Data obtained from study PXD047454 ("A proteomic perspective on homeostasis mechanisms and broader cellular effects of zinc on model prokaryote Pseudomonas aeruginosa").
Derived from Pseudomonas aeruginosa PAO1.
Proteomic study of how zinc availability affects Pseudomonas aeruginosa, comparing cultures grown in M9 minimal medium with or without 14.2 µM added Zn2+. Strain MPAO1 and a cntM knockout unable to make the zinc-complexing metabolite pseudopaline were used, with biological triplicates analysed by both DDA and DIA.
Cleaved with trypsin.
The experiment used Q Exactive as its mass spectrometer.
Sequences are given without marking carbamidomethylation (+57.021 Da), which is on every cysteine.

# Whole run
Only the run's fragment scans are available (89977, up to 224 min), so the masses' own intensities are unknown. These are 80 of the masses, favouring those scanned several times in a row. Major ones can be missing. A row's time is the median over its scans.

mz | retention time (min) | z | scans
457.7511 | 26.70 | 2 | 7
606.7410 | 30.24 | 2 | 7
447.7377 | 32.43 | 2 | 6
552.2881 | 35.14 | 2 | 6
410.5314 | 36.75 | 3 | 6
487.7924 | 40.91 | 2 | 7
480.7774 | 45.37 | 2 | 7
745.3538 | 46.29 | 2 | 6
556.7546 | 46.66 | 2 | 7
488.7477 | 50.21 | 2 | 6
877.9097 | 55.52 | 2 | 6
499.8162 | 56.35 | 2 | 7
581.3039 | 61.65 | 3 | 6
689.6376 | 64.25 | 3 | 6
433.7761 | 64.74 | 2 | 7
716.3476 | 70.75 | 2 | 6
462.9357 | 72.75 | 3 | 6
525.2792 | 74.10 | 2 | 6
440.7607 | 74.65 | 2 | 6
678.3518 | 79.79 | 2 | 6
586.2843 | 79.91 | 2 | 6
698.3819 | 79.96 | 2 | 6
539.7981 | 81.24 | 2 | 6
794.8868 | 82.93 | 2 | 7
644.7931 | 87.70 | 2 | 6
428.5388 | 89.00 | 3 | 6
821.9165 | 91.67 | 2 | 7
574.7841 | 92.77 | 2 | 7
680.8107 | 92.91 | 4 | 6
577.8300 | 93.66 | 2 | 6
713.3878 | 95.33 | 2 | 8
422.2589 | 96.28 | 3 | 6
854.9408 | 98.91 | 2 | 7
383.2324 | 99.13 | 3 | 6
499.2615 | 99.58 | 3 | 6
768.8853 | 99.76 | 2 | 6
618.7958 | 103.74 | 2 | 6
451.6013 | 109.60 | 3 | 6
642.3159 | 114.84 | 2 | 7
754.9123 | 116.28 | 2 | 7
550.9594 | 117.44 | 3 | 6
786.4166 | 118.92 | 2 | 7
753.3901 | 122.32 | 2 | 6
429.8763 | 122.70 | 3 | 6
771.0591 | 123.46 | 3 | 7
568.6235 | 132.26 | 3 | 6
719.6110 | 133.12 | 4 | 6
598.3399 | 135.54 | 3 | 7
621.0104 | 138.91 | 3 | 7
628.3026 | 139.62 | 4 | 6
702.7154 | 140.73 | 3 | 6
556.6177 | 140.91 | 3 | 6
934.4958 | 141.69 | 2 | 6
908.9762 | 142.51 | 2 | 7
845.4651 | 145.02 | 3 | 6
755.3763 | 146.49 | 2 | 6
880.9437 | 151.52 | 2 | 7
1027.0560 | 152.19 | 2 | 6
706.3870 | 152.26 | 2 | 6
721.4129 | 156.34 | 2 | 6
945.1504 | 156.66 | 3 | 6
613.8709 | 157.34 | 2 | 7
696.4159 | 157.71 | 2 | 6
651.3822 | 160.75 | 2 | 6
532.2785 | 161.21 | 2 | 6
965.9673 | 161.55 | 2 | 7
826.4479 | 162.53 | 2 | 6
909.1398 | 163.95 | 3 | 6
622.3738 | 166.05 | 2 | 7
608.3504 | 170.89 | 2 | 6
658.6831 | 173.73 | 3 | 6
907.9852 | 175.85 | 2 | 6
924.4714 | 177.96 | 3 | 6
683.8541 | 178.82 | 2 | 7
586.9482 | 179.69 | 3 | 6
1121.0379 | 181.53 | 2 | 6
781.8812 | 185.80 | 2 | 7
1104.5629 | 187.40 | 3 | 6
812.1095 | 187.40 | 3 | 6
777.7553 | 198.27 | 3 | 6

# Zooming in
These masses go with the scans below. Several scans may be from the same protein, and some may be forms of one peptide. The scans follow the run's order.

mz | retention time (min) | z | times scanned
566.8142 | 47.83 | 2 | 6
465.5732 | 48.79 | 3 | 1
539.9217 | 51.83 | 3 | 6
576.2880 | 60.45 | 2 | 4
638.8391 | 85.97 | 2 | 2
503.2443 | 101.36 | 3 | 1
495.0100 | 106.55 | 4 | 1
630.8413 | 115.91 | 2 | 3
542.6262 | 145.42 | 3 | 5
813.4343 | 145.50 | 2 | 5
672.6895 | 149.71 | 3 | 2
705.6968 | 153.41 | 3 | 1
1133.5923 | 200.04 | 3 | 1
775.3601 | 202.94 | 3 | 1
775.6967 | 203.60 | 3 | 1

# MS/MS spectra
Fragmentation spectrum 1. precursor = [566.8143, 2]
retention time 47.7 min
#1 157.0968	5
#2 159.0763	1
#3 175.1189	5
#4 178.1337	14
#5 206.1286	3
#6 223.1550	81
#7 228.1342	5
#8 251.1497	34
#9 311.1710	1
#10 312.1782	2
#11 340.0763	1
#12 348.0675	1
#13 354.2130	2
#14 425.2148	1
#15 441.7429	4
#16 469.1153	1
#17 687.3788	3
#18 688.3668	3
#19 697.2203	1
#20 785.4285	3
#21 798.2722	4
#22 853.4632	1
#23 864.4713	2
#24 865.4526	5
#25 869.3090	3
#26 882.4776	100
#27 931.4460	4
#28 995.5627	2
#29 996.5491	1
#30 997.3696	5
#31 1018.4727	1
Rank 1: HIPGGVNSPVR
Confidence in the match: highly likely
Could also be: none close
Peaks accounted for:
  157.0968 internal GV
  175.1189 y1
  223.1550 a2
  251.1497 b2
  311.1710 internal PGGV
  354.2130 y3-NH3
  425.2148 internal PGGVN
  441.7429 y9^2
  785.4285 y8
  864.4713 y9-H2O
  865.4526 y9-NH3
  882.4776 y9
  995.5627 y10

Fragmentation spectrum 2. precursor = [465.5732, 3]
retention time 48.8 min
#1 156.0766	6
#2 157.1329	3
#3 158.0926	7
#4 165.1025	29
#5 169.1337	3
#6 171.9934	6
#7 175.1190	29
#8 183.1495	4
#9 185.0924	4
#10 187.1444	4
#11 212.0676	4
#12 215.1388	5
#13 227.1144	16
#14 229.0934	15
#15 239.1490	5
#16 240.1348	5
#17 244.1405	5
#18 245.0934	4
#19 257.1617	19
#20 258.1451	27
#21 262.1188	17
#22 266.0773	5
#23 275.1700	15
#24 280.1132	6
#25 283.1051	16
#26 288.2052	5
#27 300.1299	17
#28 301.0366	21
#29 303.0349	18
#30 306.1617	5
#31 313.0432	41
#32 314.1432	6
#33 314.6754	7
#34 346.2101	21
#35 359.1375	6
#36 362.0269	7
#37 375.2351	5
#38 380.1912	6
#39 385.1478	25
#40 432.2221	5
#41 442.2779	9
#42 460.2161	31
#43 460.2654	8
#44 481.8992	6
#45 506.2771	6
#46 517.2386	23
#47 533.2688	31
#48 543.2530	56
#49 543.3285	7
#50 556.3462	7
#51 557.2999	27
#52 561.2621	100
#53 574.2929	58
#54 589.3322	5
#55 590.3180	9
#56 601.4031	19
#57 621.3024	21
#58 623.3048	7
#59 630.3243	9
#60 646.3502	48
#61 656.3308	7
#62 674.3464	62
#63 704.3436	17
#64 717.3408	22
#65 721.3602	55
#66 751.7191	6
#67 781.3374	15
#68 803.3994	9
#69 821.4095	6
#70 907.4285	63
Rank 1: SRSETLFNNAQK
Confidence in the match: almost certain
Could also be: none close
Peaks accounted for:
  187.1444 internal TL-CO
  215.1388 internal TL
  227.1144 b2-NH3
  229.0934 internal NN
  244.1405 b2
  257.1617 y2-H2O
  258.1451 y2-NH3
  262.1188 internal FN
  275.1700 y2
  300.1299 internal NNA
  314.1432 b3-NH3
  346.2101 y3
  432.2221 a4
  460.2161 b4
  533.2688 a5
  543.2530 b5-H2O
  561.2621 b5
  574.2929 y5
  646.3502 a6
  656.3308 b6-H2O
  674.3464 b6
  704.3436 y6-NH3
  721.3602 y6
  803.3994 b7-H2O
  821.4095 b7

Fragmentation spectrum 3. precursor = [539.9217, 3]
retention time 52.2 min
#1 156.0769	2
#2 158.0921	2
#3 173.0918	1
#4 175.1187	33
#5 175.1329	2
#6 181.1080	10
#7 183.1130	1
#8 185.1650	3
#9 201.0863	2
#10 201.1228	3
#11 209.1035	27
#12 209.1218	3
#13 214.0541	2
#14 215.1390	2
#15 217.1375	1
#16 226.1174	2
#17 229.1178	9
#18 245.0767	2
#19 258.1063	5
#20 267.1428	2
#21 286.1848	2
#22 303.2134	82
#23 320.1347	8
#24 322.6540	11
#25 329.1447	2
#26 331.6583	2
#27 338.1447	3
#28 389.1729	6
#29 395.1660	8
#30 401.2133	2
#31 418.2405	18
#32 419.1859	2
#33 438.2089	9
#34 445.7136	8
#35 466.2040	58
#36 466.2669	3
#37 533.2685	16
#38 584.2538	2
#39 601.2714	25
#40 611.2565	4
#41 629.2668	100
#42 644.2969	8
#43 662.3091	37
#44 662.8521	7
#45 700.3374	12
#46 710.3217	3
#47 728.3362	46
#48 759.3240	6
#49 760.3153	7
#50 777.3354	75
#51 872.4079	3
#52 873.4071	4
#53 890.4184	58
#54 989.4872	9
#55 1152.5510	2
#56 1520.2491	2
Rank 1: HAEGAYVLDEDDKR
Confidence in the match: almost certain
Could also be: none close
Peaks accounted for:
  158.0921 y1-NH3
  173.0918 internal AE-CO
  175.1187 y1
  181.1080 a2
  201.0863 internal AE
  201.1228 internal LD-CO
  209.1035 b2
  229.1178 internal LD
  245.0767 internal DE
  258.1063 internal AEG
  286.1848 y2-NH3
  303.2134 y2
  320.1347 b3-H2O
  322.6540 y5-H2O^2
  329.1447 internal AEGA
  331.6583 y5^2
  338.1447 b3
  389.1729 y6^2
  395.1660 b4
  401.2133 y3-NH3
  418.2405 y3
  438.2089 a5
  445.7136 y7^2
  466.2040 b5
  533.2685 y4
  601.2714 a6
  611.2565 b6-H2O
  629.2668 b6
  644.2969 y5-H2O
  662.3091 y5
  700.3374 a7
  710.3217 b7-H2O
  728.3362 b7
  759.3240 y6-H2O
  760.3153 y6-NH3
  777.3354 y6
  872.4079 y7-H2O
  890.4184 y7
  989.4872 y8
  1152.5510 y9

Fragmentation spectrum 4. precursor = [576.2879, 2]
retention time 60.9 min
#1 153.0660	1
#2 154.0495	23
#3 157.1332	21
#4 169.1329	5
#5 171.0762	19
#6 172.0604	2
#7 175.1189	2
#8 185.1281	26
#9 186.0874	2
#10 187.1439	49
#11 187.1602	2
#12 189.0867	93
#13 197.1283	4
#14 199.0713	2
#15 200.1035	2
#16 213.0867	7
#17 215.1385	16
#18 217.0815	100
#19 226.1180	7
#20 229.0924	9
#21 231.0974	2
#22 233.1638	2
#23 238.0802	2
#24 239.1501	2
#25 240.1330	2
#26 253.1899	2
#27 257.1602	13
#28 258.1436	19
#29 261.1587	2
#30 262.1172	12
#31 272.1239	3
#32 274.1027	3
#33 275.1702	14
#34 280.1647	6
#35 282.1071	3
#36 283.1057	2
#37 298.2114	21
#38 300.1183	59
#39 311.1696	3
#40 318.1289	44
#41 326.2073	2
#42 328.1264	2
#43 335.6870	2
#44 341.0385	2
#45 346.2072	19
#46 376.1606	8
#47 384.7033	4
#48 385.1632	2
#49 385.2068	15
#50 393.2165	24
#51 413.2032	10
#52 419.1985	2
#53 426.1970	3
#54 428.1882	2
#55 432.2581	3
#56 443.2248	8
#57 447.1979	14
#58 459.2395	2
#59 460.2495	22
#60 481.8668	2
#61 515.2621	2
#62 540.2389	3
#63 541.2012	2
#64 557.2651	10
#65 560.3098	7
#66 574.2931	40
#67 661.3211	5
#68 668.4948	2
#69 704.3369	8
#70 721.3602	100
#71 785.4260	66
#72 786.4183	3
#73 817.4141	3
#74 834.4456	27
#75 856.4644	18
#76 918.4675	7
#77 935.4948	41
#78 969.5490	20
Relative to scan 2, the neutral mass is about 243.14 Da lighter. The peaks in common include that scan's y2, y3, y5 and y6. Moved by the same mass: scan 2's b4 to 217.0815 (b2 here), b5 to 318.1289 (b3 here).
Rank 1: SETLFNNAQK
Confidence in the match: almost certain
Could also be: none close
Peaks accounted for:
  186.0874 internal NA
  187.1439 internal TL-CO
  189.0867 a2
  197.1283 internal TL-H2O
  199.0713 b2-H2O
  200.1035 internal AQ
  213.0867 internal ET-H2O
  215.1385 internal TL
  217.0815 b2
  229.0924 internal NN
  231.0974 internal ET
  233.1638 internal LF-CO
  257.1602 y2-H2O
  258.1436 y2-NH3
  261.1587 internal LF
  262.1172 internal FN
  275.1702 y2
  300.1183 b3-H2O
  318.1289 b3
  346.2072 y3
  376.1606 internal FNN
  413.2032 b4-H2O
  428.1882 internal NNAQ
  443.2248 y4-NH3
  447.1979 internal FNNA
  459.2395 y8-H2O^2
  460.2495 y4
  557.2651 y5-NH3
  574.2931 y5
  704.3369 y6-NH3
  721.3602 y6
  817.4141 y7-NH3
  834.4456 y7
  918.4675 y8-NH3
  935.4948 y8

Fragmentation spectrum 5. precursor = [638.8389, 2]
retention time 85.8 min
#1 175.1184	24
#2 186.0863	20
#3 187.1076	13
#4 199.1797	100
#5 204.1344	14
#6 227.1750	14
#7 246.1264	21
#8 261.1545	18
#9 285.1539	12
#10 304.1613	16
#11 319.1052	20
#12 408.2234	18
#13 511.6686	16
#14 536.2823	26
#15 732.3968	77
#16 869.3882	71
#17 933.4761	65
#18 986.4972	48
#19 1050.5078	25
Rank 1: IIGGGM(+15.99)PVGAFGGK
Confidence in the match: highly likely
Could also be: none close
Peaks accounted for:
  187.1076 y2-NH3
  199.1797 a2
  204.1344 y2
  227.1750 b2
  261.1545 y3
  285.1539 internal IGGG
  319.1052 internal GGGM(+15.99)
  408.2234 y4
  536.2823 y6
  732.3968 y8
  986.4972 y12-CH4SO
  1050.5078 y12

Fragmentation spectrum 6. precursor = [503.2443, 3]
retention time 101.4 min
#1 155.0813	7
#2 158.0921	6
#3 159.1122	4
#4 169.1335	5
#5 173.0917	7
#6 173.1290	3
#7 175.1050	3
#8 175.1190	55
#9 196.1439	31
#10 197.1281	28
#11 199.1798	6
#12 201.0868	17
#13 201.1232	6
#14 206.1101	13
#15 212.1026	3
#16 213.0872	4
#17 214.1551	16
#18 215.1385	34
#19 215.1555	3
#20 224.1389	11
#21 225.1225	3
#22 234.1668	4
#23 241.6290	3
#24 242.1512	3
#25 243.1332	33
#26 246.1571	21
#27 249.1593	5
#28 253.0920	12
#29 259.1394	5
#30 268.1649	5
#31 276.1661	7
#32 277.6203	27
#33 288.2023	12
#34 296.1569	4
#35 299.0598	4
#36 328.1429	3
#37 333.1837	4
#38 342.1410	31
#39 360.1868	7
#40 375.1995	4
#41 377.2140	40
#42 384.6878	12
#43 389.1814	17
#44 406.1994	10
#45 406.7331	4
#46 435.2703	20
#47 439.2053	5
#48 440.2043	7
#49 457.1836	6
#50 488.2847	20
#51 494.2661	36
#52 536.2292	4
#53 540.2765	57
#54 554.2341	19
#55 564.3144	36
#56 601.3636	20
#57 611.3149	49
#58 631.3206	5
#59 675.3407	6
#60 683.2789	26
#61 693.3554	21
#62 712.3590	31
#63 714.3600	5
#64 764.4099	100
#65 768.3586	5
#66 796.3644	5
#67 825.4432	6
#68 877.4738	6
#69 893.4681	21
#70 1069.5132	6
Rank 1: PGFHDELTAYTTR
Confidence in the match: almost certain
Could also be: none close
Peaks accounted for:
  155.0813 b2
  158.0921 y1-NH3
  175.1190 y1
  259.1394 y2-NH3
  276.1661 y2
  277.6203 b5^2
  342.1410 b6^2
  360.1868 y3-NH3
  377.2140 y3
  439.2053 b4
  440.2043 b8-H2O^2
  457.1836 internal GFHD
  536.2292 b5-H2O
  540.2765 y4
  554.2341 b5
  611.3149 y5
  683.2789 b6
  712.3590 y6
  796.3644 b7
  825.4432 y7
  1069.5132 y9

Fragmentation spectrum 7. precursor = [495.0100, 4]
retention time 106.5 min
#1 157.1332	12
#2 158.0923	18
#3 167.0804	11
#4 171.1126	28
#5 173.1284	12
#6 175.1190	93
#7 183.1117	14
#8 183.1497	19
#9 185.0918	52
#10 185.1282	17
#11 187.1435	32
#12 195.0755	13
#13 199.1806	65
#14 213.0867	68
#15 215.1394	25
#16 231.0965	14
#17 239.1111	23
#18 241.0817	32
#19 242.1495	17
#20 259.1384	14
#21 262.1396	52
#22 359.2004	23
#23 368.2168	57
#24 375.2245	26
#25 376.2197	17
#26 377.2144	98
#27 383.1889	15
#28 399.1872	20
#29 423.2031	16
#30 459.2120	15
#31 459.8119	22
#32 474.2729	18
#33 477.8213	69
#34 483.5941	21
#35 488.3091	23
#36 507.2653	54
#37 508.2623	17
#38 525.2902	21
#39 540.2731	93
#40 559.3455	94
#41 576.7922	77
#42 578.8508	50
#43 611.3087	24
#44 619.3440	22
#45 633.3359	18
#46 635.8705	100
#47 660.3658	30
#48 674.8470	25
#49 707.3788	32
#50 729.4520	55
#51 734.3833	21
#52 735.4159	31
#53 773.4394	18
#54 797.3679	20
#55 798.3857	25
Compared with scan 6, this peptide measures about 469.30 Da heavier. Recurring here: scan 6's y1, y3, y4 and y5. Shifted by that mass, divided by the ion's charge: that scan's b6^2 to 576.7922 (b10^2 here).
Rank 1: LISRPGFHDELTAYTTR
Confidence in the match: highly likely
Could also be: none close
Peaks accounted for:
  158.0923 y1-NH3
  175.1190 y1
  199.1806 a2
  259.1384 y2-NH3
  359.2004 y3-H2O
  377.2144 y3
  540.2731 y4
  576.7922 b10^2
  611.3087 y5
  633.3359 b11^2
  674.8470 b12-H2O^2

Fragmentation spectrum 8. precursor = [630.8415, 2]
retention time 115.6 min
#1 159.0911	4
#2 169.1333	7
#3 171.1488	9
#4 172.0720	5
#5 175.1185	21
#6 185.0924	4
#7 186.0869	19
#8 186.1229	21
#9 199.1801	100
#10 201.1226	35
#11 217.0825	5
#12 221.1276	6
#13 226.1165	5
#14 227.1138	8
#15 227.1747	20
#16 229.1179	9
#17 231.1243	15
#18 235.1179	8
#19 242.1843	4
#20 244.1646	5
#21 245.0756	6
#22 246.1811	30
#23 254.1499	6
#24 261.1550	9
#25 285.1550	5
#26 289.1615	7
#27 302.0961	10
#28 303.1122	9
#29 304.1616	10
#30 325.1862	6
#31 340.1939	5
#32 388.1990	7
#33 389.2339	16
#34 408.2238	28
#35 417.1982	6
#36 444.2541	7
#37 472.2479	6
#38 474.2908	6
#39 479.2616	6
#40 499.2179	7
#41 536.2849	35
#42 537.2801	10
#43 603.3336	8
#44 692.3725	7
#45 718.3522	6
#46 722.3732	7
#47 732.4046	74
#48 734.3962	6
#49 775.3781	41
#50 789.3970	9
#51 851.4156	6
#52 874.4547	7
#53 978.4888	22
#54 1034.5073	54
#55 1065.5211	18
Compared with scan 5, this peptide measures about 15.99 Da lighter. The peaks in common include scan 5's b2, y3, y4, y6 and y8. Moved by the same mass: that scan's y12 to 1034.5073.
Rank 1: IIGGGMPVGAFGGK
Confidence in the match: highly likely
Could also be: none close
Peaks accounted for:
  172.0720 internal GGG
  186.1229 y2-H2O
  199.1801 a2
  227.1747 b2
  254.1499 internal PVG
  261.1550 y3
  285.1550 internal IGGG
  303.1122 internal GGGM
  325.1862 internal PVGA
  408.2238 y4
  479.2616 y5
  536.2849 y6
  732.4046 y8
  1034.5073 y12

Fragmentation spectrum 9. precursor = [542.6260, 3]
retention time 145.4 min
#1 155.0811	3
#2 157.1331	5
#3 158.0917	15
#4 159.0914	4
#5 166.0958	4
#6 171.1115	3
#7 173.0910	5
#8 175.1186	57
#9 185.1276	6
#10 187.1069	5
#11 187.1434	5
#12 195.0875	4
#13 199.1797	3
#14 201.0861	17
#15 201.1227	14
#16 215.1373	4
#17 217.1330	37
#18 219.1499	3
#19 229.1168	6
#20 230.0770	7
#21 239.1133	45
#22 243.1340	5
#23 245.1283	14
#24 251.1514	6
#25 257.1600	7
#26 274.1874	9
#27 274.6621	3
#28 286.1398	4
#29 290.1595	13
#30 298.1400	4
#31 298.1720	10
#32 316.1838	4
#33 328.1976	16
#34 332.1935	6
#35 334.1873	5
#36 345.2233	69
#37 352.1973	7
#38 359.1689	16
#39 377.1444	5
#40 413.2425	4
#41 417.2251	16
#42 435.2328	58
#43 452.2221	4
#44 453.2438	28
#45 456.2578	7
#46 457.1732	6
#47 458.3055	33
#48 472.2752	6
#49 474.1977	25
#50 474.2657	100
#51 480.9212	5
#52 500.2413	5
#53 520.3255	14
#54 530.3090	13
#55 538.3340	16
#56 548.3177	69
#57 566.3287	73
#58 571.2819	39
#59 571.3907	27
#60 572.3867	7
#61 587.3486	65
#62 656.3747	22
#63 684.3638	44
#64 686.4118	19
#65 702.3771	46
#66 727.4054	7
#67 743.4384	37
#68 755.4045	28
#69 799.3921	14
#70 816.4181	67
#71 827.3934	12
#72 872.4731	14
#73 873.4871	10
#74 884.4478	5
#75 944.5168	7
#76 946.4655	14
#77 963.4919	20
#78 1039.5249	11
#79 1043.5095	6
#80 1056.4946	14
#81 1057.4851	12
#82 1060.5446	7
Rank 1: HTLTLPFNDIEAVR
Confidence in the match: almost certain
Could also be: none close
Peaks accounted for:
  158.0917 y1-NH3
  171.1115 internal AV
  173.0910 internal EA-CO
  175.1186 y1
  187.1434 internal TL-CO
  201.0861 internal EA
  201.1227 internal DI-CO
  215.1373 internal TL
  217.1330 internal PF-CO
  229.1168 internal DI
  230.0770 internal ND
  239.1133 b2
  243.1340 internal IE
  245.1283 internal PF
  257.1600 y2-NH3
  274.1874 y2
  274.6621 b5-H2O^2
  316.1838 internal TLT
  328.1976 y3-NH3
  332.1935 b6^2
  334.1873 b3-H2O
  345.2233 y3
  352.1973 b3
  359.1689 internal PFN
  377.1444 internal FND
  435.2328 b4-H2O
  453.2438 b4
  456.2578 y4-H2O
  474.1977 internal PFND
  474.2657 y4
  538.3340 a5
  548.3177 b5-H2O
  566.3287 b5
  587.3486 y5
  684.3638 y6-H2O
  702.3771 y6
  799.3921 y7-NH3
  816.4181 y7
  946.4655 y8-NH3
  963.4919 y8
  1039.5249 b9
  1043.5095 y9-NH3
  1060.5446 y9

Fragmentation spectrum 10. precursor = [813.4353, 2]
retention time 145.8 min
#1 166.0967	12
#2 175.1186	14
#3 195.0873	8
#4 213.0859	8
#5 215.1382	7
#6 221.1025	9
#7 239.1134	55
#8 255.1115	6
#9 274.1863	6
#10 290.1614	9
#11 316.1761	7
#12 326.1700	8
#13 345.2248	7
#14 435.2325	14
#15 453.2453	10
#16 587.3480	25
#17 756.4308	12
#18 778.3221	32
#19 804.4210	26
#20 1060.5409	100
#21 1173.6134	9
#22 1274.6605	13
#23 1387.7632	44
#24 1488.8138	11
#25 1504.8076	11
Same neutral mass as scan 9, in a different charge state and at about the same time. The peaks in common include scan 9's b2, b4, y1, y2, y3, y5 and y9.
Rank 1: HTLTLPFNDIEAVR
Confidence in the match: almost certain
Could also be: none close
Peaks accounted for:
  175.1186 y1
  215.1382 internal TL
  221.1025 b2-H2O
  239.1134 b2
  274.1863 y2
  345.2248 y3
  435.2325 b4-H2O
  453.2453 b4
  587.3480 y5
  804.4210 precursor-H2O^2
  1060.5409 y9
  1173.6134 y10
  1274.6605 y11
  1387.7632 y12
  1488.8138 y13

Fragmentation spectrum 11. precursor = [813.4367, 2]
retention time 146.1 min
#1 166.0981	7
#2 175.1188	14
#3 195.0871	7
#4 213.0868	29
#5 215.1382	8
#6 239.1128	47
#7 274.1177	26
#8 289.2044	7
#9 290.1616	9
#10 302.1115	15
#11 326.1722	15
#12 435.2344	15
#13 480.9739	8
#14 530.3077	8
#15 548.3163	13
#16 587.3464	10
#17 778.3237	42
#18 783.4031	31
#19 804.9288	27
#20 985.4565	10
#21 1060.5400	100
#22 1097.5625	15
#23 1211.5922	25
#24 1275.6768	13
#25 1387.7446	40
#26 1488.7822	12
The same neutral mass as scan 9, in a different charge state. Recurring here: that scan's b2, y1, y5 and y9.
Rank 1: HTLTLPFNDIEAVR
Confidence in the match: highly likely
Could also be: none close
Peaks accounted for:
  175.1188 y1
  215.1382 internal TL
  239.1128 b2
  435.2344 b4-H2O
  548.3163 b5-H2O
  587.3464 y5
  804.9288 precursor-NH3^2
  1060.5400 y9
  1387.7446 y12
  1488.7822 y13

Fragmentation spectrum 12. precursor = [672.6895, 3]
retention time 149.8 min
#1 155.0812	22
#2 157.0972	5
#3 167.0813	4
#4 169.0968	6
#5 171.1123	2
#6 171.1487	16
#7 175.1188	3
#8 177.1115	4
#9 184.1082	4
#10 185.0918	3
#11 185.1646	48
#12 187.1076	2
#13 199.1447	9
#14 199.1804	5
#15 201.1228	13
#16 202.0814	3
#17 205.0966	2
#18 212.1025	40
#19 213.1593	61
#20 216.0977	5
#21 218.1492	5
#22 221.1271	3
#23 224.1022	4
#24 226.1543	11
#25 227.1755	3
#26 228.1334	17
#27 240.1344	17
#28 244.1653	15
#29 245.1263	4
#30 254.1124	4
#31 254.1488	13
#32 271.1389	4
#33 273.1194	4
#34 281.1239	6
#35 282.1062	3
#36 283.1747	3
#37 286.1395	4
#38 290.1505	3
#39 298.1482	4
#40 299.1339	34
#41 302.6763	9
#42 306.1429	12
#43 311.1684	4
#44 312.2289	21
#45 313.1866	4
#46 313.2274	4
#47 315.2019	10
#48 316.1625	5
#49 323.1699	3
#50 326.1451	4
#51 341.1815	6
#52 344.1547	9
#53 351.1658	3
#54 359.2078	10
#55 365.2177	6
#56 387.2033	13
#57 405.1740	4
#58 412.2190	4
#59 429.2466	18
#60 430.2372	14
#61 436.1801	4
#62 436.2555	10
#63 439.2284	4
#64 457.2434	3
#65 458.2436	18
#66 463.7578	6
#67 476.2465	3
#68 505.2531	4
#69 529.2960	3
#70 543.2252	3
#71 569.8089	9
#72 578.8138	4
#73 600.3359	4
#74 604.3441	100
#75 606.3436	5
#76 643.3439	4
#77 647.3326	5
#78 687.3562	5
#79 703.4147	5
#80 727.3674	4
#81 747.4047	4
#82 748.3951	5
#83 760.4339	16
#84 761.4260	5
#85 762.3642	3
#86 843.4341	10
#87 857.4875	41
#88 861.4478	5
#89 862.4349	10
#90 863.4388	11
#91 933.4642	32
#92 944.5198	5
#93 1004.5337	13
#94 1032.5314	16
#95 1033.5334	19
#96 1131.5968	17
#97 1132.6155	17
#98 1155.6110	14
Rank 1: AGSGALTFGVPNSPGVPAAFAK
Confidence in the match: almost certain
Could also be: none close
Peaks accounted for:
  201.1228 y2-NH3
  202.0814 internal GSG
  216.0977 b3
  218.1492 y2
  240.1344 internal PAA
  245.1263 a4
  254.1488 y5^2
  273.1194 b4
  281.1239 internal PNS-H2O
  290.1505 internal AAF
  299.1339 internal PNS
  302.6763 y6^2
  306.1429 internal TFG
  311.1684 internal VPN
  316.1625 a5
  326.1451 b5-H2O
  341.1815 internal SPGV
  344.1547 b5
  365.2177 y3
  387.2033 internal PAAF
  429.2466 y9^2
  436.2555 y4
  439.2284 b6-H2O
  457.2434 b6
  463.7578 y10-H2O^2
  604.3441 y6
  703.4147 y7
  760.4339 y8
  843.4341 b10-H2O
  857.4875 y9
  861.4478 b10
  944.5198 y10
  1155.6110 y12
Probable co-eluting peptide: LVVVADFAVDAPK/2 at m/z 672.38, with b2 213.1593, y2 244.1653, b3 312.2289, y3 315.2019, y5 529.2960, y6 600.3359, y7 747.4047, y8 862.4349, y9 933.4642, y10 1032.5314, y11 1131.5968

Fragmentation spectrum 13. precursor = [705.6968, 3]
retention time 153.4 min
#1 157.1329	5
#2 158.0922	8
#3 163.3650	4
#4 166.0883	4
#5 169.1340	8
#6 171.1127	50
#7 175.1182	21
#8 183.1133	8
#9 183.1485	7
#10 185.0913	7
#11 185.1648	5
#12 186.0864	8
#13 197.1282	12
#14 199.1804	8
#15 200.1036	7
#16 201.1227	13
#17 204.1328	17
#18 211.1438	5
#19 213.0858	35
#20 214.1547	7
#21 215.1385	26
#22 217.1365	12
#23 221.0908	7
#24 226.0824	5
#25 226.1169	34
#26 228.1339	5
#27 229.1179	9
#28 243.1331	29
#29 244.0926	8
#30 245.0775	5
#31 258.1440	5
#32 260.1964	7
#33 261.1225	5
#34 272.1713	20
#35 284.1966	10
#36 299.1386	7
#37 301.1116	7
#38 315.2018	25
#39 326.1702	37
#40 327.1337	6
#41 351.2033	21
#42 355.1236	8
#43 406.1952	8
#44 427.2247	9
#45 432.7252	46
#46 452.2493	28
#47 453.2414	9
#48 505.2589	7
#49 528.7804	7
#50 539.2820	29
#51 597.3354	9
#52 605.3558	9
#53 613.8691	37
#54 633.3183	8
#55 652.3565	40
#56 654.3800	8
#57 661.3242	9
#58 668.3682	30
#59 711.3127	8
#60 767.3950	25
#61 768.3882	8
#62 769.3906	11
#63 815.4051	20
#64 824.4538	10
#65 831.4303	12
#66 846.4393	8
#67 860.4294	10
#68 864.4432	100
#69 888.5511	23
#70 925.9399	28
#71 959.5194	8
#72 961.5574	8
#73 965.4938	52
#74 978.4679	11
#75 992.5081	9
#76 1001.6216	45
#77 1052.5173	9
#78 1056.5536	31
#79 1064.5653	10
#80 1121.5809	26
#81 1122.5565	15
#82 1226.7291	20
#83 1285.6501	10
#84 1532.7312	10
Rank 1: VALGGAQAYYGVTPDLSTFGK
Confidence in the match: almost certain
Could also be: none close
Peaks accounted for:
  171.1127 b2
  186.0864 internal GGA
  204.1328 y2
  228.1339 internal LGG
  258.1440 internal GVT
  284.1966 b3
  326.1702 internal PDL
  351.2033 y3
  432.7252 y8^2
  452.2493 y4
  539.2820 y5
  597.3354 b7
  668.3682 b8
  767.3950 y7
  831.4303 b9
  846.4393 y8-H2O
  864.4432 y8
  965.4938 y9
  1064.5653 y10
  1121.5809 y11

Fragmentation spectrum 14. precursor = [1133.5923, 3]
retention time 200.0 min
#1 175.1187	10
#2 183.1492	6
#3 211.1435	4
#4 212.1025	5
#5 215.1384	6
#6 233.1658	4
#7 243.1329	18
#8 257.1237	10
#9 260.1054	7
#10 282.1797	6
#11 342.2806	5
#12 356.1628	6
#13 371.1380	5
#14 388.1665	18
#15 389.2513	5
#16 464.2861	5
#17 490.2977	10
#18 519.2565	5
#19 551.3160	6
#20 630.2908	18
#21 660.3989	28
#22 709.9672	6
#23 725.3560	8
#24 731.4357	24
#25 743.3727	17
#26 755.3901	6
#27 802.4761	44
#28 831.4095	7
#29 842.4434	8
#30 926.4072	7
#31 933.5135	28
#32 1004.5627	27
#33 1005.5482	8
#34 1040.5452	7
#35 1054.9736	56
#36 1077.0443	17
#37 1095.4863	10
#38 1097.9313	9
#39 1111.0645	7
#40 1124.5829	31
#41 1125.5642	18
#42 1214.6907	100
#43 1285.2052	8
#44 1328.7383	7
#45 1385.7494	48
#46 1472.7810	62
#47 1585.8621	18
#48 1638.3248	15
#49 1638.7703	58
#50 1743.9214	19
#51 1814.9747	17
Rank 1: EIMQQISPLGPVYQAGTLSGNPLAMAAGLTTLR
Confidence in the match: highly likely
Could also be: none close
Peaks accounted for:
  175.1187 y1
  183.1492 internal PL-CO
  211.1435 internal PL
  212.1025 internal NP
  215.1384 a2
  243.1329 b2
  257.1237 internal QQ
  260.1054 internal MQ
  282.1797 internal PLA
  356.1628 b3-H2O
  388.1665 internal MQQ
  389.2513 y3
  464.2861 internal PLGPV
  490.2977 y4
  630.2908 b5
  660.3989 y6
  725.3560 b6-H2O
  731.4357 y7
  743.3727 b6
  802.4761 y8
  933.5135 y9
  1004.5627 y10
  1040.5452 b9
  1214.6907 y12
  1285.2052 y26^2
  1328.7383 y13
  1385.7494 y14
  1472.7810 y15
  1585.8621 y16
  1743.9214 y18
  1814.9747 y19

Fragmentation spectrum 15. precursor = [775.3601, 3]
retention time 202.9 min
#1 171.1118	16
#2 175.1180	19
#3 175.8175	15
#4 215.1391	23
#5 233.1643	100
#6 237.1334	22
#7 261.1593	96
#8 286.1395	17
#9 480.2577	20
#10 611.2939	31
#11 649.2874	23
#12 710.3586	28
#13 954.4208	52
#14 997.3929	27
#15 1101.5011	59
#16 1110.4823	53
Rank 1: EACDEHGVVLIFDEVMTGFR
Confidence in the match: highly likely
Could also be: none close
Peaks accounted for:
  175.1180 y1
  233.1643 internal IF-CO
  261.1593 internal IF
  480.2577 y4
  611.2939 y5
  710.3586 y6
  954.4208 y8
  997.3929 b9
  1101.5011 y9
  1110.4823 b10

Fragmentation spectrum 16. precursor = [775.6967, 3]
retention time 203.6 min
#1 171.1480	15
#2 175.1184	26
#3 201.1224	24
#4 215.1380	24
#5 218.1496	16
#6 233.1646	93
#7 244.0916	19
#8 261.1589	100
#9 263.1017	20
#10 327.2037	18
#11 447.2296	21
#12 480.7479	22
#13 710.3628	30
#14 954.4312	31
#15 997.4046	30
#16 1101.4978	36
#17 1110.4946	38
Rank 1: EACDEHGVVLIFDEVMTGFR via the M+1 peak
Confidence in the match: highly likely
Could also be: none close
Peaks accounted for:
  175.1184 y1
  710.3628 y6
  954.4312 y8
  997.4046 b9
  1101.4978 y9
  1110.4946 b10

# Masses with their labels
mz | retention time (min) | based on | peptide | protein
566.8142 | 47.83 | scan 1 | HIPGGVNSPVR | hemL
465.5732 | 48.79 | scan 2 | SRSETLFNNAQK | hemL
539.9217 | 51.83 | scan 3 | HAEGAYVLDEDDKR | hemL
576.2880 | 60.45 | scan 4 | SETLFNNAQK | hemL
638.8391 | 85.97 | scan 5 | IIGGGM(+15.99)PVGAFGGK | hemL
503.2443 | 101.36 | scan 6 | PGFHDELTAYTTR | hemL
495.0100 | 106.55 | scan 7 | LISRPGFHDELTAYTTR | hemL
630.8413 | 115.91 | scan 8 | IIGGGMPVGAFGGK | hemL
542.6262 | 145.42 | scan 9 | HTLTLPFNDIEAVR | hemL
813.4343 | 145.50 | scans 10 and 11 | HTLTLPFNDIEAVR | hemL
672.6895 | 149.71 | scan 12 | AGSGALTFGVPNSPGVPAAFAK | hemL
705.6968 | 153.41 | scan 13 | VALGGAQAYYGVTPDLSTFGK | hemL
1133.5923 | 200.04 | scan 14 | EIMQQISPLGPVYQAGTLSGNPLAMAAGLTTLR | hemL
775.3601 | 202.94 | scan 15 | EACDEHGVVLIFDEVMTGFR | hemL
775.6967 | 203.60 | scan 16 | EACDEHGVVLIFDEVMTGFR via the M+1 peak | hemL

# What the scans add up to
- Scans 1, 2, 3, 4, 5, 6, 7, 8, 9, 10, 11, 12, 13, 14, 15 and 16: 12 peptides of Glutamate-1-semialdehyde 2,1-aminomutase (hemL, P48247). These scans cover residues 2-24, 38-51, 153-188, 225-279 and 281-330 of its 427 residues.